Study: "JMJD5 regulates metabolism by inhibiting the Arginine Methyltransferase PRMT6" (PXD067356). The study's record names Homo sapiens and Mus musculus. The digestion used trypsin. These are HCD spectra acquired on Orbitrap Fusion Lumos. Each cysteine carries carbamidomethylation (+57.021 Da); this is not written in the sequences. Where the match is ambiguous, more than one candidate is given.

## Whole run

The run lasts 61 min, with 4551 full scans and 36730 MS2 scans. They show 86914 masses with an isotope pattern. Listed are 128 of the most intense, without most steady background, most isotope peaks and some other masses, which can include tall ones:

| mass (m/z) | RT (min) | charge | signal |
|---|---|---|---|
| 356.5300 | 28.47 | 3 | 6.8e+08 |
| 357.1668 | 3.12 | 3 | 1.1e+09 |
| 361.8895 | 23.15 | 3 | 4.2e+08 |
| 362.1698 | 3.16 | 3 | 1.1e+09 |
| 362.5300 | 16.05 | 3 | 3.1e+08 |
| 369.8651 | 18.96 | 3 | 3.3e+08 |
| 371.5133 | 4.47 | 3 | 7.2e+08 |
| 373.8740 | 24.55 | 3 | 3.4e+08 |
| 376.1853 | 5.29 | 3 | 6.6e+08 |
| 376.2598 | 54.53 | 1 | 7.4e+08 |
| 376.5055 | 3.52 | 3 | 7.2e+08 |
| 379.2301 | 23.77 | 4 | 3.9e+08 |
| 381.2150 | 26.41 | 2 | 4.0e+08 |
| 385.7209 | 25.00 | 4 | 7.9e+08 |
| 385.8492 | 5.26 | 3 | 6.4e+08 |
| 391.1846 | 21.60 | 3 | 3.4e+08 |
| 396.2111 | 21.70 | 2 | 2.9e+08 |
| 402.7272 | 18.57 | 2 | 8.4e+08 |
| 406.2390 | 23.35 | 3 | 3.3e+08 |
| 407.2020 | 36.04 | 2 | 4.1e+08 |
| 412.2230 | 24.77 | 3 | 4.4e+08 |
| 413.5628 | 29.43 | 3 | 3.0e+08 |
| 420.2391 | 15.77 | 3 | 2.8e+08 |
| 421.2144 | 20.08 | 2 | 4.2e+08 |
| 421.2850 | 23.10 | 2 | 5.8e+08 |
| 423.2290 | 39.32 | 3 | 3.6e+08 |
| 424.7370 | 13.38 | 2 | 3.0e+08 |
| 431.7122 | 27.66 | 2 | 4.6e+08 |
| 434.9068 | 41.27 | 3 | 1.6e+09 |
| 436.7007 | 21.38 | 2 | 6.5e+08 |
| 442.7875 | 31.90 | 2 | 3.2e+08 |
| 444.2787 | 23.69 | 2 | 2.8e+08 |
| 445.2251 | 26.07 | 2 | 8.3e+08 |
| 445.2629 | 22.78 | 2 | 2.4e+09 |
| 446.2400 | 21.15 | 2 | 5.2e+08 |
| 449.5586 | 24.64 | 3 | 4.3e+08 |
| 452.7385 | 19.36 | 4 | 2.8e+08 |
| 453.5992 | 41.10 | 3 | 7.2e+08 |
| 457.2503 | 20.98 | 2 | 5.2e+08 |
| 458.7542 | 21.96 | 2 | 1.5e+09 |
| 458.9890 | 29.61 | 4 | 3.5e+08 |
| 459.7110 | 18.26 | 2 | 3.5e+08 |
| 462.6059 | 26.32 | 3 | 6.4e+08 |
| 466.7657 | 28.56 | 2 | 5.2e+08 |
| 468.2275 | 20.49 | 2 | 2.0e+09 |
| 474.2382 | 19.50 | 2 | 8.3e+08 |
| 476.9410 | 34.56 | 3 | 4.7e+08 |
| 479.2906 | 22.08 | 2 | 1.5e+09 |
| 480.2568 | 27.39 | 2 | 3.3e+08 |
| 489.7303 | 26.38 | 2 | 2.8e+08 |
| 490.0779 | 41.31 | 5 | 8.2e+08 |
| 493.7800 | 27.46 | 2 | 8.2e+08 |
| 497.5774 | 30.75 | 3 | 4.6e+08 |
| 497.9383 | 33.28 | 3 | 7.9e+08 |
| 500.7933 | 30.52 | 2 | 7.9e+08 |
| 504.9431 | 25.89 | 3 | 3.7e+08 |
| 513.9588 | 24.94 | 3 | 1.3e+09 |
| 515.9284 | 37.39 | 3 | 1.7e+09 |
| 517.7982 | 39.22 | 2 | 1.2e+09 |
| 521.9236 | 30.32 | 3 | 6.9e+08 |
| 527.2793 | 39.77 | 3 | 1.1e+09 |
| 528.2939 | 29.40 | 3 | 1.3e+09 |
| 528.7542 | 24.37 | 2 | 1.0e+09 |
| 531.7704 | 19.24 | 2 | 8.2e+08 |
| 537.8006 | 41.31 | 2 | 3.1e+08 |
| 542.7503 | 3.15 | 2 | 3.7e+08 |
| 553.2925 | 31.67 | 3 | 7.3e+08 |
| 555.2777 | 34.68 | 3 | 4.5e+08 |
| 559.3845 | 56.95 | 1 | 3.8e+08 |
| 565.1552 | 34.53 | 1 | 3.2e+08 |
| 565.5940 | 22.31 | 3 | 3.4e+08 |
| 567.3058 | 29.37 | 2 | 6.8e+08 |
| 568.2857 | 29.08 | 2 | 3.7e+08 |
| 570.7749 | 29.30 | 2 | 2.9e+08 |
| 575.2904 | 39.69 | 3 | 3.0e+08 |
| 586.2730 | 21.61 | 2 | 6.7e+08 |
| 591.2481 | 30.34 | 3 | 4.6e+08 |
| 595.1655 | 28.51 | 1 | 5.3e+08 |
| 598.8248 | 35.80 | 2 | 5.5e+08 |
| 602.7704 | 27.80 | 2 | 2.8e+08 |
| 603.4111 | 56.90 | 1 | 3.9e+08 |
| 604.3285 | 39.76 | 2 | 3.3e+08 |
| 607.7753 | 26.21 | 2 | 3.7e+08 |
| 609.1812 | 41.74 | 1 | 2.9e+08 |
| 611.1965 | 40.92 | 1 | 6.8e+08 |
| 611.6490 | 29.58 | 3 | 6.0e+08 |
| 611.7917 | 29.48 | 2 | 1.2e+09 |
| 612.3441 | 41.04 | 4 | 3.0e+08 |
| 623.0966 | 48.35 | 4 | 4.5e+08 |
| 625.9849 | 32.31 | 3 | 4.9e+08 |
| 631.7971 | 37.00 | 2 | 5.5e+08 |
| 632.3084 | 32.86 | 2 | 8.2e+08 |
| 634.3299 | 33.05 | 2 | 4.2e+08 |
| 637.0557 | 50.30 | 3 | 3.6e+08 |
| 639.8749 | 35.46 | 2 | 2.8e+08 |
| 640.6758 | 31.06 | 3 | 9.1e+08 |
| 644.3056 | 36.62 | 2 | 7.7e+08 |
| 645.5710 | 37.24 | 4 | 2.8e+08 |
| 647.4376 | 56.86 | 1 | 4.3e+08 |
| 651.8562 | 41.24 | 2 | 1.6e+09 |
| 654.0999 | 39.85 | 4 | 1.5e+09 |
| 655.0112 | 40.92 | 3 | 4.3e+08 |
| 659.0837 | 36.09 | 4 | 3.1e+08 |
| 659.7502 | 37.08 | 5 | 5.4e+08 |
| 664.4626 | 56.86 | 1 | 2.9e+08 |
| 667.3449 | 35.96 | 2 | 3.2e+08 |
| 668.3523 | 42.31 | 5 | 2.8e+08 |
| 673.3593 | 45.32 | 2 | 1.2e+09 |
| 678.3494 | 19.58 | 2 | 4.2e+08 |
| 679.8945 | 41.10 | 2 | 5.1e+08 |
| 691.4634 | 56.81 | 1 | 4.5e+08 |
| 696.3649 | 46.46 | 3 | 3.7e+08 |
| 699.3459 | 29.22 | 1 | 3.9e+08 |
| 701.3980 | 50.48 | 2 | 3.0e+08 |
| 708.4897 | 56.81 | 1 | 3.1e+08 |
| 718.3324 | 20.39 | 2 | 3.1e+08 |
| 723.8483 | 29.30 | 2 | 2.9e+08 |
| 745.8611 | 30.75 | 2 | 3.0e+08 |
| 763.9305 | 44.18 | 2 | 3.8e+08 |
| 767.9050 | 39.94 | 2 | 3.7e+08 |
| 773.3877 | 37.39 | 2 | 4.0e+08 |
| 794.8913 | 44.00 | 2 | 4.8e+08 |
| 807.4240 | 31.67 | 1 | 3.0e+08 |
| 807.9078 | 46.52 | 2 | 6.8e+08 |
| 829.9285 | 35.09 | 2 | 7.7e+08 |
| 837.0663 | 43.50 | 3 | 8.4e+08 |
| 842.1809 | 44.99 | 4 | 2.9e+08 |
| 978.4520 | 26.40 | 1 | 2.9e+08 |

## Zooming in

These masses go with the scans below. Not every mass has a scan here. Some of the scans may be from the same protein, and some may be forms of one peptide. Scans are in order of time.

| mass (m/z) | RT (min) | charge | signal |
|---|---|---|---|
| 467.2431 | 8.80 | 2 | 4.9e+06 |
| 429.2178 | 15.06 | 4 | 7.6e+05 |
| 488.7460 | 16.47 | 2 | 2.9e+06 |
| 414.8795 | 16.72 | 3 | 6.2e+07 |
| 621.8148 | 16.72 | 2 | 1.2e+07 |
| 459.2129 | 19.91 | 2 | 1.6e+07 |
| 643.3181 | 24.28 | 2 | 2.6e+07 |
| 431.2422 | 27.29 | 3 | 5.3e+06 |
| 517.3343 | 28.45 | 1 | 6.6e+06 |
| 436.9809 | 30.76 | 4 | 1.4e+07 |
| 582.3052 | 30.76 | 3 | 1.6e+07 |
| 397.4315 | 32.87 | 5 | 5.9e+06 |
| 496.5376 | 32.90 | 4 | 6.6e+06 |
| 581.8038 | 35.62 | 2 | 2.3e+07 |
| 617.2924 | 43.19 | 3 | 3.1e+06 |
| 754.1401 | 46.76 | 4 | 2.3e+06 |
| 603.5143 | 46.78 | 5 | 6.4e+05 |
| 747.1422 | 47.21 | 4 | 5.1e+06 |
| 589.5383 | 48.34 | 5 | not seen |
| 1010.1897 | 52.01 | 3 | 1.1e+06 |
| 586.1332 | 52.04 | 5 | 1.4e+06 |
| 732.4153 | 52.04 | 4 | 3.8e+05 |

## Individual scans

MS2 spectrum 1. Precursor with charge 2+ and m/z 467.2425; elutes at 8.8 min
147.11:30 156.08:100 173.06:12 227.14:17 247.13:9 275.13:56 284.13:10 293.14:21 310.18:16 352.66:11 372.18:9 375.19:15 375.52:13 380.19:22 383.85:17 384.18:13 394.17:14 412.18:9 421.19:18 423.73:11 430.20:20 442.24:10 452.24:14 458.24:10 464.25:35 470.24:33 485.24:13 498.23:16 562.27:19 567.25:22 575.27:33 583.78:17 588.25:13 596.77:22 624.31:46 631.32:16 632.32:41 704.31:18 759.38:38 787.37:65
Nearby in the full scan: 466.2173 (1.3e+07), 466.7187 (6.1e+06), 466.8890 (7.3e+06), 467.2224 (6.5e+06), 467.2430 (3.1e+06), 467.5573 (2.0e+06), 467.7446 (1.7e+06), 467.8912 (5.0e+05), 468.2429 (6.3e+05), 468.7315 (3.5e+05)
Ions assigned:
mz,ion
147.11,y1+ +K
310.18,y2+ +Y
464.25,y4+ +PG
423.73,y7++ +PRE
470.24,b4+
624.31,b6+ +PG
787.37,b7+ +Y
442.24,a4+
759.38,a7+
458.24,precursor-H2O++
Possible identities: {"SPREPGYK": 0.95}

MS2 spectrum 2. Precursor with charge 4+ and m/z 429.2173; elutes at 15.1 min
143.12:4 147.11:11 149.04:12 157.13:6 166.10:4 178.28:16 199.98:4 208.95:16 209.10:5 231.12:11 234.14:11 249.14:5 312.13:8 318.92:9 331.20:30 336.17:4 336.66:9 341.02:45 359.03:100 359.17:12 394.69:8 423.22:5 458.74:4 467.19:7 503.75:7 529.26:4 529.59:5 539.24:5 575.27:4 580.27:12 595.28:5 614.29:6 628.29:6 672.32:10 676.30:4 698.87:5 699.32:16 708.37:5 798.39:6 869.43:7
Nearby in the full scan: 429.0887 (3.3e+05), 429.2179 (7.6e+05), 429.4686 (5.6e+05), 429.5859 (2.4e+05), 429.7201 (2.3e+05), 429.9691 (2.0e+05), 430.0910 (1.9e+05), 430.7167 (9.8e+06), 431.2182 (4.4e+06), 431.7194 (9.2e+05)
Ions assigned:
mz,ion
147.11,y1+ +K
234.14,y2+ +S
331.20,y3+ +P
166.10,y3++
628.29,y5+ +CH
699.32,y6+ +A
798.39,y7+ +V
869.43,y8+ +A
503.75,y9++ +H
336.17,y9+++
529.26,y14+++
595.28,b5+
708.37,b6+ +I
423.22,b7++ +H
458.74,b8++ +A
249.14,b2-NH3+
467.19,internal-HEEA
529.59,y14+++ 13C
Possible identities: {"KHEEAIHAVACHPSK": 0.99}

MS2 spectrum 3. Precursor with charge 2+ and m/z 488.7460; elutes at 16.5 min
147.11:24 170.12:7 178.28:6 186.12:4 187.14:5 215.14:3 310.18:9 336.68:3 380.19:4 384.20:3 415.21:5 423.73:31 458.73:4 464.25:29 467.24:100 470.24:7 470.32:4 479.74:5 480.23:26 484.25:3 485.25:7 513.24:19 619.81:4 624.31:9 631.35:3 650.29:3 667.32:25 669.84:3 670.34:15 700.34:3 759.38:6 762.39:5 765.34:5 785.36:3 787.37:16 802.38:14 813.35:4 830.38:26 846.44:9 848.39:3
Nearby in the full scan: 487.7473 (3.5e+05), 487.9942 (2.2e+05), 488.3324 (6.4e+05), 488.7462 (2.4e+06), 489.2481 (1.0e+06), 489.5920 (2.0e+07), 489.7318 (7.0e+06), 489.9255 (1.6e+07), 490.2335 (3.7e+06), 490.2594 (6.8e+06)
Compared with scan 1, this peptide measures about 43.01 Da heavier. Recurring here: scan 1's y1+, y2+, y4+ and y7++. Moved by the same mass: that scan's b4+ to 513.24, b6+ to 667.32, b7+ to 830.38.
Ions assigned:
mz,ion
147.11,y1+ +K
310.18,y2+ +Y
464.25,y4+ +PG
846.44,y7+ +PRE
423.73,y7++
384.20,b3+ +[+43.0058]-SPR
513.24,b4+ +E
667.32,b6+ +PG
830.38,b7+ +Y
415.21,y7-NH3++
650.29,b6-NH3+
813.35,b7-NH3+
485.25,a4+
802.38,a7+
479.74,precursor-H2O++
480.23,precursor-NH3++
700.34,internal-PREPGY
Possible identities: {"[+43.0058]-SPREPGYK": 0.90}

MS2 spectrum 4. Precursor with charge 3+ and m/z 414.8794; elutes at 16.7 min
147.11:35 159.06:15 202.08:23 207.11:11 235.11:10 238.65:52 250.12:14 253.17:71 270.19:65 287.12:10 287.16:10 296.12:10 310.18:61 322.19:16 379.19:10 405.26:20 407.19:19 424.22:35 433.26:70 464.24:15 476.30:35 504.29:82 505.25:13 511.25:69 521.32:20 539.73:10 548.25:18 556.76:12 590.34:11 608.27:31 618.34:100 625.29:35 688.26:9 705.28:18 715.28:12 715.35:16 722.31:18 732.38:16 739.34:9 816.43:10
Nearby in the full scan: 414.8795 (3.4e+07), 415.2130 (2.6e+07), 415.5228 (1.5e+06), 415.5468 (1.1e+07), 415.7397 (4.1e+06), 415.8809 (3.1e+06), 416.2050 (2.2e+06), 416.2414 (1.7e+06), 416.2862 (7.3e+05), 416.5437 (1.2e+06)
Ions assigned:
mz,ion
147.11,y1+ +K
310.18,y2+ +Y
424.22,y3+ +N
511.25,y4+ +S
625.29,y5+ +N
739.34,y6+ +N
270.19,b2+ +LR
433.26,b3+ +Y
504.29,b4+ +A
618.34,b5+ +N
732.38,b6+ +N
407.19,y3-NH3+
608.27,y5-NH3+
722.31,y6-NH3+
556.76,y9-NH3++
253.17,b2-NH3+
715.35,b6-NH3+
405.26,a3+
476.30,a4+
590.34,a5+
202.08,internal-NS
207.11,internal-YA-CO
235.11,internal-YA
505.25,internal-RYAN
Possible identities: {"LRYANNSNYK": 0.99}

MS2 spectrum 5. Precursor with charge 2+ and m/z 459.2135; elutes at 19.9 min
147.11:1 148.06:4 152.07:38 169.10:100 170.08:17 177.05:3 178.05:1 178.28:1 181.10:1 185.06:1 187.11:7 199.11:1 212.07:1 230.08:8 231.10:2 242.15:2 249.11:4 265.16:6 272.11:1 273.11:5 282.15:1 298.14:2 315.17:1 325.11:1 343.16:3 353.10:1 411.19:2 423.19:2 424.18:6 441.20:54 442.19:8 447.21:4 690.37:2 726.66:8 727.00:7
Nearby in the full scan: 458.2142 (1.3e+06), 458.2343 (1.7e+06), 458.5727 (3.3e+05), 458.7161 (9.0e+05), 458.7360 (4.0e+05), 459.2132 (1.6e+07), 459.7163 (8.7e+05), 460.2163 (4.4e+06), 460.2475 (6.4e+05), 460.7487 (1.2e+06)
Ions assigned:
mz,ion
148.06,y1+ +E
249.11,y2+ +T
447.21,y4+ +PT
230.08,b2+ +DN
343.16,b3+ +I
231.10,y2-H2O+
212.07,b2-H2O+
315.17,a3+
Possible identities: {"DNIQPTTE": 0.90}

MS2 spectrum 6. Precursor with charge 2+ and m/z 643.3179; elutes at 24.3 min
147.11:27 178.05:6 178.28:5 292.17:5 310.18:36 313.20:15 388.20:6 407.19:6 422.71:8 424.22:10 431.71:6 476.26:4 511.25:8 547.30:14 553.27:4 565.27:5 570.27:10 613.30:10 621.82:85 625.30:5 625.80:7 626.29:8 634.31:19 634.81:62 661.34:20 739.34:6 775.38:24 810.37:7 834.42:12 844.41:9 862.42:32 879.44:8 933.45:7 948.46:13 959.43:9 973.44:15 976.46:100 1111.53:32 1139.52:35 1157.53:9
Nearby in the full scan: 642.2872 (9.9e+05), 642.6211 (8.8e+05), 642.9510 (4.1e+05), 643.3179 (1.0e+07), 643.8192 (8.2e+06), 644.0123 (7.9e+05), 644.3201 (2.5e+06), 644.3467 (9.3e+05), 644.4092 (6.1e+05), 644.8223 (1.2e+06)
Compared with scan 4, this peptide measures about 43.00 Da heavier. Shared peaks include scan 4's y1+, y2+, y3+, y4+, y5+ and y6+. Shifted by that mass: that scan's b2+ to 313.20, b3+ to 476.26, b4+ to 547.30, b5+ to 661.34, b6+ to 775.38.
Ions assigned:
mz,ion
147.11,y1+ +K
310.18,y2+ +Y
424.22,y3+ +N
511.25,y4+ +S
625.30,y5+ +N
739.34,y6+ +N
810.37,y7+ +A
973.44,y8+ +Y
565.27,y9++ +R
313.20,b2+ +[+43.0058]-LR
476.26,b3+ +Y
547.30,b4+ +A
661.34,b5+ +N
775.38,b6+ +N
388.20,b6++
862.42,b7+ +S
431.71,b7++
976.46,b8+ +N
1139.52,b9+ +Y
570.27,b9++
292.17,y2-H2O+
407.19,y3-NH3+
1111.53,y9-H2O+
844.41,b7-H2O+
422.71,b7-H2O++
959.43,b8-NH3+
834.42,a7+
948.46,a8+
634.31,precursor-H2O++
634.81,precursor-NH3++
Possible identities: {"[+43.0058]-LRYANNSNYK": 0.90}

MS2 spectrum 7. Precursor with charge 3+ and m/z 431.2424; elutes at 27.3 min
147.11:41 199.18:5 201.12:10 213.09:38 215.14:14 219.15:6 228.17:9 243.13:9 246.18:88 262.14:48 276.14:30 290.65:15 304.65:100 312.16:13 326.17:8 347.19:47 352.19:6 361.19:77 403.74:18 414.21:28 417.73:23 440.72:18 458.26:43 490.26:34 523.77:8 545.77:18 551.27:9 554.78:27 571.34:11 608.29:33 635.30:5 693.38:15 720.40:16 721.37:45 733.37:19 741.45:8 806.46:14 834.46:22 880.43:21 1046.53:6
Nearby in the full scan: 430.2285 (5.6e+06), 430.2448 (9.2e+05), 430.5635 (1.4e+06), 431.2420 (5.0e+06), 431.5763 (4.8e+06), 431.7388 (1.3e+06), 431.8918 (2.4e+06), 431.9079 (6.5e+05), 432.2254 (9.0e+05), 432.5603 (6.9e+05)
Ions assigned:
mz,ion
147.11,y1+ +K
246.18,y2+ +V
458.26,y4+ +PD
571.34,y5+ +I
741.45,y7+ +GL
414.21,b4+
551.27,b5+ +H
276.14,b5++
608.29,b6+ +G
304.65,b6++
721.37,b7+ +L
361.19,b7++
834.46,b8+ +I
417.73,b8++
1046.53,b10+ +PD
523.77,b10++
228.17,y2-H2O+
352.19,b7-H2O++
693.38,a7+
806.46,a8+
213.09,internal-PD
312.16,internal-PDV
326.17,internal-IPD
Possible identities: {"ARADHGLIPDVK": 0.99}

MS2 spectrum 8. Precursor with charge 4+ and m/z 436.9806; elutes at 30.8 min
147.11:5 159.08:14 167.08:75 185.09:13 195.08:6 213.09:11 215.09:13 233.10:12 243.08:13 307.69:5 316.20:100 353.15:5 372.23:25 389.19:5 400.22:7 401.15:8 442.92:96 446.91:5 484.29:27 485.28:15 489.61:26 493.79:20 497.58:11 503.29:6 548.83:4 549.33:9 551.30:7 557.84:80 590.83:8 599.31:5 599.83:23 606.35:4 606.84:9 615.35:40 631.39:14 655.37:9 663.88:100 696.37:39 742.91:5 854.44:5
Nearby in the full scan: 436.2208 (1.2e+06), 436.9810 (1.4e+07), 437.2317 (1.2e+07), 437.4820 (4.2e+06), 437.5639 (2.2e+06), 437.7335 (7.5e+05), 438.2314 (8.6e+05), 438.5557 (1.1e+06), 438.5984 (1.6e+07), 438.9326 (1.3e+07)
Ions assigned:
mz,ion
147.11,y1+ +K
631.39,y5+
316.20,y5++
557.84,y9++
372.23,y9+++
615.35,y10++ +D
663.88,y11++ +P
442.92,y11+++
742.91,y13++ +GT
307.69,y5-NH3++
548.83,y9-H2O++
549.33,y9-NH3++
606.35,y10-H2O++
606.84,y10-NH3++
655.37,y11-NH3++
243.08,b2-H2O+
401.15,b4-H2O+
233.10,a2+
159.08,internal-GT
185.09,internal-PD-CO
213.09,internal-PD
484.29,internal-DVRI
485.28,internal-TRLN
696.37,internal-PDVRID
Possible identities: {"EMGTPDVRIDTRLNK": 0.90}

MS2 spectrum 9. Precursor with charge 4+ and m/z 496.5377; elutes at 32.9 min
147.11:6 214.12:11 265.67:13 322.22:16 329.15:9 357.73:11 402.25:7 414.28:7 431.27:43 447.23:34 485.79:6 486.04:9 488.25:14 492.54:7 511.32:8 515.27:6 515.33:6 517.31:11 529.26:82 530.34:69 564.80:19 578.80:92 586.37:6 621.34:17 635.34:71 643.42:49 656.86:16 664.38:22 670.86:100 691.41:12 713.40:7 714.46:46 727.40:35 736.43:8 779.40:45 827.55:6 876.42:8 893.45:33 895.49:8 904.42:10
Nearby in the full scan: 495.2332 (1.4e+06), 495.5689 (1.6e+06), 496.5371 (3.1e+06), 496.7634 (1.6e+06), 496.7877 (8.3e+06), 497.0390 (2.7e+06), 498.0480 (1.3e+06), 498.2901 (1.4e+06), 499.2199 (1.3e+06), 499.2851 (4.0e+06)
Ions assigned:
mz,ion
147.11,y1+ +K
431.27,y3+ +QR
530.34,y4+ +V
265.67,y4++
643.42,y5+ +L
322.22,y5++
714.46,y6+ +A
357.73,y6++
827.55,y7+ +L
414.28,y7++
529.26,b9++
578.80,b10++ +V
635.34,b11++ +L
670.86,b12++ +A
727.40,b13++ +L
Possible identities: {"TRLCRSPGEVLALVQRK": 0.90}

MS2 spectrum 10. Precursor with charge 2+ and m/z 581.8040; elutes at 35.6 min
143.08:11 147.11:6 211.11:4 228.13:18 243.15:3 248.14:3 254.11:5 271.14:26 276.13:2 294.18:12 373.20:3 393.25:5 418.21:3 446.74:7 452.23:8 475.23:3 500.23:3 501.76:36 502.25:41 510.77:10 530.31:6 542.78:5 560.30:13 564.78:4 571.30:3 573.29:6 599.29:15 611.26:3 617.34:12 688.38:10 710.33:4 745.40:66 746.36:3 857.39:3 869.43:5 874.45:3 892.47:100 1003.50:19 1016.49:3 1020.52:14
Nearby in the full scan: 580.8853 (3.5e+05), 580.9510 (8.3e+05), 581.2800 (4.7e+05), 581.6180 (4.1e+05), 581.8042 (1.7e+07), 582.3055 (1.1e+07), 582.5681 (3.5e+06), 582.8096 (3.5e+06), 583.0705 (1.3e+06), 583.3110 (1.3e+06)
Ions assigned: no assignments
Possible identities: no confident match

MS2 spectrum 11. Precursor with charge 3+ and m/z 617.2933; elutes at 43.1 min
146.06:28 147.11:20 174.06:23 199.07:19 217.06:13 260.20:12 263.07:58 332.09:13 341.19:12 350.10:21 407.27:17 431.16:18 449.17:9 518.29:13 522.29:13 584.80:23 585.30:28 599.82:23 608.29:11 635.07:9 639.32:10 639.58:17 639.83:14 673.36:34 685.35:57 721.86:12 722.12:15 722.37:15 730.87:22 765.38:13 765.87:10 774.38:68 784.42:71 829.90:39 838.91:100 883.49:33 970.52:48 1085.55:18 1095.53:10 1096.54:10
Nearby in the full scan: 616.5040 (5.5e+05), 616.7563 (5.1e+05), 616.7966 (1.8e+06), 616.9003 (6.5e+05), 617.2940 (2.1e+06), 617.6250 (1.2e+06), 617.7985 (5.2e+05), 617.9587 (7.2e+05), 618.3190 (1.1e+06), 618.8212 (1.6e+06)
Ions assigned:
mz,ion
147.11,y1+ +K
341.19,y3+ +GH
518.29,y8++
599.82,y9++ +Y
673.36,y10++ +F
730.87,y11++ +D
774.38,y12++ +S
838.91,y13++ +E
174.06,b1+ +[+42.0106]-M
721.86,y11-H2O++
765.38,y12-H2O++
765.87,y12-NH3++
829.90,y13-H2O++
146.06,a1+
722.37,y11-H2O++ 13C
Possible identities: {"[+42.0106]-MESDFYLRYYVGHK": 0.99}

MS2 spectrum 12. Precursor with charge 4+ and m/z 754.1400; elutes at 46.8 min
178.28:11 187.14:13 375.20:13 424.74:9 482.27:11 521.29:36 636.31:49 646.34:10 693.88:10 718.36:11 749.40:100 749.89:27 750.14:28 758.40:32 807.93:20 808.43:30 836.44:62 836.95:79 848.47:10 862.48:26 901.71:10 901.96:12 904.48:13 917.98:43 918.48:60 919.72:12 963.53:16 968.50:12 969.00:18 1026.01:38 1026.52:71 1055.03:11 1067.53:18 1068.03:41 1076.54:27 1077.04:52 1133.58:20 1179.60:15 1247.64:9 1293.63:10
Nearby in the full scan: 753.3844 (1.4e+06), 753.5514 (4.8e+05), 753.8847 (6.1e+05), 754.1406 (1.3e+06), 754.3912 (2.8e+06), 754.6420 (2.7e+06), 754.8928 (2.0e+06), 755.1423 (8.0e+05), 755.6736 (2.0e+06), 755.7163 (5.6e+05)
Ions assigned:
mz,ion
521.29,y4+
636.31,y5+ +D
749.40,y6+ +L
375.20,y6++
862.48,y7+ +I
963.53,y8+ +T
482.27,y8++
1179.60,y10+ +TD
749.89,y13++ +VGY
693.88,b11++
758.40,b12++ +E
807.93,b13++ +V
836.44,b14++ +G
917.98,b15++ +Y
968.50,b16++ +T
1026.01,b17++ +D
1076.54,b18++ +T
1067.53,b18-H2O++
1068.03,b18-NH3++
808.43,b13++ 13C
836.95,b14++ 13C
918.48,b15++ 13C
969.00,b16++ 13C
1026.52,b17++ 13C
1077.04,b18++ 13C
Possible identities: {"EGRQLLRQYLEEVGYTDTILDMRSK": 0.90}

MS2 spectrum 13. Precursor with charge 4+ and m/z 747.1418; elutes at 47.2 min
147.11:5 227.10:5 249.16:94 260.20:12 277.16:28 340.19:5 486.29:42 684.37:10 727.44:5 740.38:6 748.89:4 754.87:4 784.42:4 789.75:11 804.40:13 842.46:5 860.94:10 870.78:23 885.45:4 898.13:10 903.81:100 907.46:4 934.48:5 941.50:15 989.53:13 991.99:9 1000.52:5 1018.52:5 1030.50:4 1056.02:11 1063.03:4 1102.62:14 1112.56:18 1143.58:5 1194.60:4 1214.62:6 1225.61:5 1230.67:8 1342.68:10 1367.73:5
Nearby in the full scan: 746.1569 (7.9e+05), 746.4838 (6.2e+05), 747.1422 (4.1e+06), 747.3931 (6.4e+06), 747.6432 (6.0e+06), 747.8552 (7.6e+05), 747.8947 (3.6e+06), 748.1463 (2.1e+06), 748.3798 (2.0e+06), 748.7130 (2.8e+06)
Ions assigned:
mz,ion
147.11,y1+ +K
260.20,y2+ +L
486.29,y4+ +PE
727.44,y6+ +QI
842.46,y7+ +D
989.53,y8+ +F
1102.62,y9+ +L
1230.67,y10+ +Q
1367.73,y11+ +H
684.37,y11++
789.75,y20+++
870.78,y22+++ +NE
903.81,y23+++ +V
941.50,y24+++ +I
277.16,b2+ +YI
1143.58,b10+
249.16,a2+
227.10,internal-EP
340.19,internal-IPE
Possible identities: {"YIVNEPRDVGYLAQHQLFDQIPELK": 0.99}

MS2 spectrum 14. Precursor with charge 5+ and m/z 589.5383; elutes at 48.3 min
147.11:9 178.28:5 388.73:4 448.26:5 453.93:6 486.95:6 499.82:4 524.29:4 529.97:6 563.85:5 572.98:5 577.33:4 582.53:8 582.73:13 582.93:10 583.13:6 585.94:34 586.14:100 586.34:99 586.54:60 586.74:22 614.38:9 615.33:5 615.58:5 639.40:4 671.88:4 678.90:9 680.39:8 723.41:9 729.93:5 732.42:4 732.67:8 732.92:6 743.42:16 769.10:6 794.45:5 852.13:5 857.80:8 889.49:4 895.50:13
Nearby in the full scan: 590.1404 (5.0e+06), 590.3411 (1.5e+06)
Ions assigned:
mz,ion
147.11,y1+ +K
499.82,y8++
563.85,y9++ +Q
614.38,y10++ +T
678.90,y11++ +E
743.42,y12++ +E
723.41,y17+++
769.10,y18+++ +H
639.40,b5+
388.73,b6++ +H
680.39,b10++
453.93,b10+++
729.93,b11++ +V
486.95,b11+++
794.45,b12++ +E
529.97,b12+++
572.98,b13+++ +E
857.80,b20+++
895.50,b21+++ +L
615.33,b9-NH3++
671.88,b10-NH3++
585.94,precursor-H2O^5
586.14,precursor-NH3^5
586.34,precursor-NH3^5 13C
586.54,precursor-NH3^5 13C2
586.74,precursor-NH3^5 13C3
Possible identities: {"QQRILHWRQLVEETQEQVRLLIK": 0.99}

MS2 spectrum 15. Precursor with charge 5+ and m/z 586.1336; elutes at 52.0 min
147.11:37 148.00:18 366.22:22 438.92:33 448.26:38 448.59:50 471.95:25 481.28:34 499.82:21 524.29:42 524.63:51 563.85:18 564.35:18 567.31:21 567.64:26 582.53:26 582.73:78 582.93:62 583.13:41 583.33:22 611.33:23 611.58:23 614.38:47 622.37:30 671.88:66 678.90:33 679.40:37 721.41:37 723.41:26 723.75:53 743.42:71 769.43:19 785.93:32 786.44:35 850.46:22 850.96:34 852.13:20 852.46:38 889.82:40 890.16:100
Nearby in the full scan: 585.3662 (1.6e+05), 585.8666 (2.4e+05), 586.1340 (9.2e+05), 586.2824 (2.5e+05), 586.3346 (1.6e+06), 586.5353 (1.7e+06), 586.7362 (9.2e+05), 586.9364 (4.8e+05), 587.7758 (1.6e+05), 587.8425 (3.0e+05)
Against scan 14, this peptide measures about 17.02 Da lighter. Shared peaks include that scan's y1+, y8++, y9++, y10++, y11++, y12++ and y17+++. Shifted by that mass, divided by the ion's charge: that scan's b5+ to 622.37, b10++ to 671.88, b10+++ to 448.26, b11++ to 721.41, b11+++ to 481.28.
Ions assigned:
mz,ion
147.11,y1+ +K
499.82,y8++
563.85,y9++ +Q
614.38,y10++ +T
678.90,y11++ +E
743.42,y12++ +E
723.41,y17+++
622.37,b5+
671.88,b10++
448.26,b10+++
721.41,b11++ +V
481.28,b11+++
785.93,b12++ +E
524.29,b12+++
850.46,b13++ +E
567.31,b13+++
852.13,b20+++
889.82,b21+++ +L
582.53,precursor-H2O^5
582.73,precursor-NH3^5
448.59,b10+++ 13C
524.63,b12+++ 13C
564.35,y9++ 13C
567.64,b13+++ 13C
582.93,precursor-NH3^5 13C
583.13,precursor-NH3^5 13C2
583.33,precursor-NH3^5 13C3
679.40,y11++ 13C
723.75,y17+++ 13C
786.44,b12++ 13C
850.96,b13++ 13C
852.46,b20+++ 13C
890.16,b21+++ 13C
Possible identities: {"[-17.0265]-QQRILHWRQLVEETQEQVRLLIK": 0.99}

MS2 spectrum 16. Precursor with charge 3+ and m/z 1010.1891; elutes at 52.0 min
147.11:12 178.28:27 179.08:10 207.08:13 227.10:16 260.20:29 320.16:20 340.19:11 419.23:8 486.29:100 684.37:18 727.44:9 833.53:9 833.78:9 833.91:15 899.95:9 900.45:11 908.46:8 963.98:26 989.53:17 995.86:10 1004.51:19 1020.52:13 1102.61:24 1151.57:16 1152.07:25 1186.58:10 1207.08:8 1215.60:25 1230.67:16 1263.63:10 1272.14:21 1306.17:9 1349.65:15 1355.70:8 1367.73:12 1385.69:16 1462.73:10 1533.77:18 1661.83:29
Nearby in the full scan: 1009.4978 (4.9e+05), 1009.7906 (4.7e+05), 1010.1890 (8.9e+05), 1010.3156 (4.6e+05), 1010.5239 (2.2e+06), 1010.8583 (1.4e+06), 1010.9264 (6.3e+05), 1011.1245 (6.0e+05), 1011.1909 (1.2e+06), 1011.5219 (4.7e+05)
Compared with scan 13, this peptide measures about 43.01 Da heavier. Recurring here: that scan's y2+, y4+, y6+, y8+, y9+, y10+, y11+ and y11++. Moved by the same mass: that scan's b2+ to 320.16, b10+ to 1186.58.
Ions assigned:
mz,ion
147.11,y1+ +K
260.20,y2+ +L
486.29,y4+ +PE
727.44,y6+ +QI
989.53,y8+ +FD
1102.61,y9+ +L
1230.67,y10+ +Q
1367.73,y11+ +H
684.37,y11++
207.08,b1+ +[+43.0058]-Y
320.16,b2+ +I
419.23,b3+ +V
1186.58,b10+
1349.65,b11+ +Y
1462.73,b12+ +L
1533.77,b13+ +A
1661.83,b14+ +Q
899.95,b15++ +H
963.98,b16++ +Q
1020.52,b17++ +L
1151.57,b19++ +FD
1215.60,b20++ +Q
1272.14,b21++ +I
1207.08,b20-NH3++
1263.63,b21-NH3++
179.08,a1+
1004.51,precursor-NH3+++
227.10,internal-EP
340.19,internal-IPE
900.45,b15++ 13C
1152.07,b19++ 13C
Possible identities: {"[+43.0058]-YIVNEPRDVGYLAQHQLFDQIPELK": 0.85}

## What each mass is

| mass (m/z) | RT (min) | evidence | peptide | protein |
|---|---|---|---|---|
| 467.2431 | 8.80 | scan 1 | SPREPGYK | THRAP3 |
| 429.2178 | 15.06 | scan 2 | KHEEAIHAVACHPSK | STRN4 |
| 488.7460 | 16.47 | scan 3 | [+43.0058]-SPREPGYK | THRAP3 |
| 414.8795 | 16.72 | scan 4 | LRYANNSNYK | MAGOH (or a close relative) |
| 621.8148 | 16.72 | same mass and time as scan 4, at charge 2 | LRYANNSNYK | MAGOH (or a close relative) |
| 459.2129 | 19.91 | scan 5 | DNIQPTTE | THRAP3 |
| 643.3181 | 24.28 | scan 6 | [+43.0058]-LRYANNSNYK | MAGOH (or a close relative) |
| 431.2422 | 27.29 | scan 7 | ARADHGLIPDVK | KDM8 |
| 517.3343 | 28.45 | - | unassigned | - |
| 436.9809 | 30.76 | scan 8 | EMGTPDVRIDTRLNK | RPL31 |
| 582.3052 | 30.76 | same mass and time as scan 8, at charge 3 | EMGTPDVRIDTRLNK | RPL31 |
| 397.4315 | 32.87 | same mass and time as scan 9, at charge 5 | TRLCRSPGEVLALVQRK | HAUS5 |
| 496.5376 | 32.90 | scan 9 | TRLCRSPGEVLALVQRK | HAUS5 |
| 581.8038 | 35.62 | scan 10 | unassigned | - |
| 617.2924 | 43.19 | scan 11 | [+42.0106]-MESDFYLRYYVGHK | MAGOH |
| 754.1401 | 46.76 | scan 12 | EGRQLLRQYLEEVGYTDTILDMRSK | STRN4 |
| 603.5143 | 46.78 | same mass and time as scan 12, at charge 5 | EGRQLLRQYLEEVGYTDTILDMRSK | STRN4 |
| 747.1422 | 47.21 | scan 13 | YIVNEPRDVGYLAQHQLFDQIPELK | KDM8 |
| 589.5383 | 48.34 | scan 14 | QQRILHWRQLVEETQEQVRLLIK | HAUS5 |
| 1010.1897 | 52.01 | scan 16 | [+43.0058]-YIVNEPRDVGYLAQHQLFDQIPELK | KDM8 |
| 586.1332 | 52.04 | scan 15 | [-17.0265]-QQRILHWRQLVEETQEQVRLLIK | HAUS5 |
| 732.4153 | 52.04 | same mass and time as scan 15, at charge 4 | [-17.0265]-QQRILHWRQLVEETQEQVRLLIK | HAUS5 |

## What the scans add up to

- Scans 1, 3 and 5: 2 peptides of Thyroid hormone receptor-associated protein 3 (THRAP3, Q9Y2W1). These scans cover residues 698-705 and 948-955 of its 955 residues.
- Scans 2 and 12: 2 peptides of Striatin-4 (STRN4, Q9NRL3). These scans cover residues 173-197 and 723-737 of its 753 residues.
- Scans 4, 6 and 11: 2 peptides of Protein mago nashi homolog (MAGOH, P61326). These scans cover residues 1-14 and 32-41 of its 146 residues. 1 of the peptides could also come from a close relative.
- Scans 7, 13 and 16: 2 peptides of Bifunctional peptidase and arginyl-hydroxylase JMJD5 (KDM8, Q8N371). These scans cover residues 168-179 and 262-286 of its 416 residues.
- Scans 9, 14 and 15: 2 peptides of HAUS augmin-like complex subunit 5 (HAUS5, O94927). These scans cover residues 383-405 and 412-428 of its 633 residues.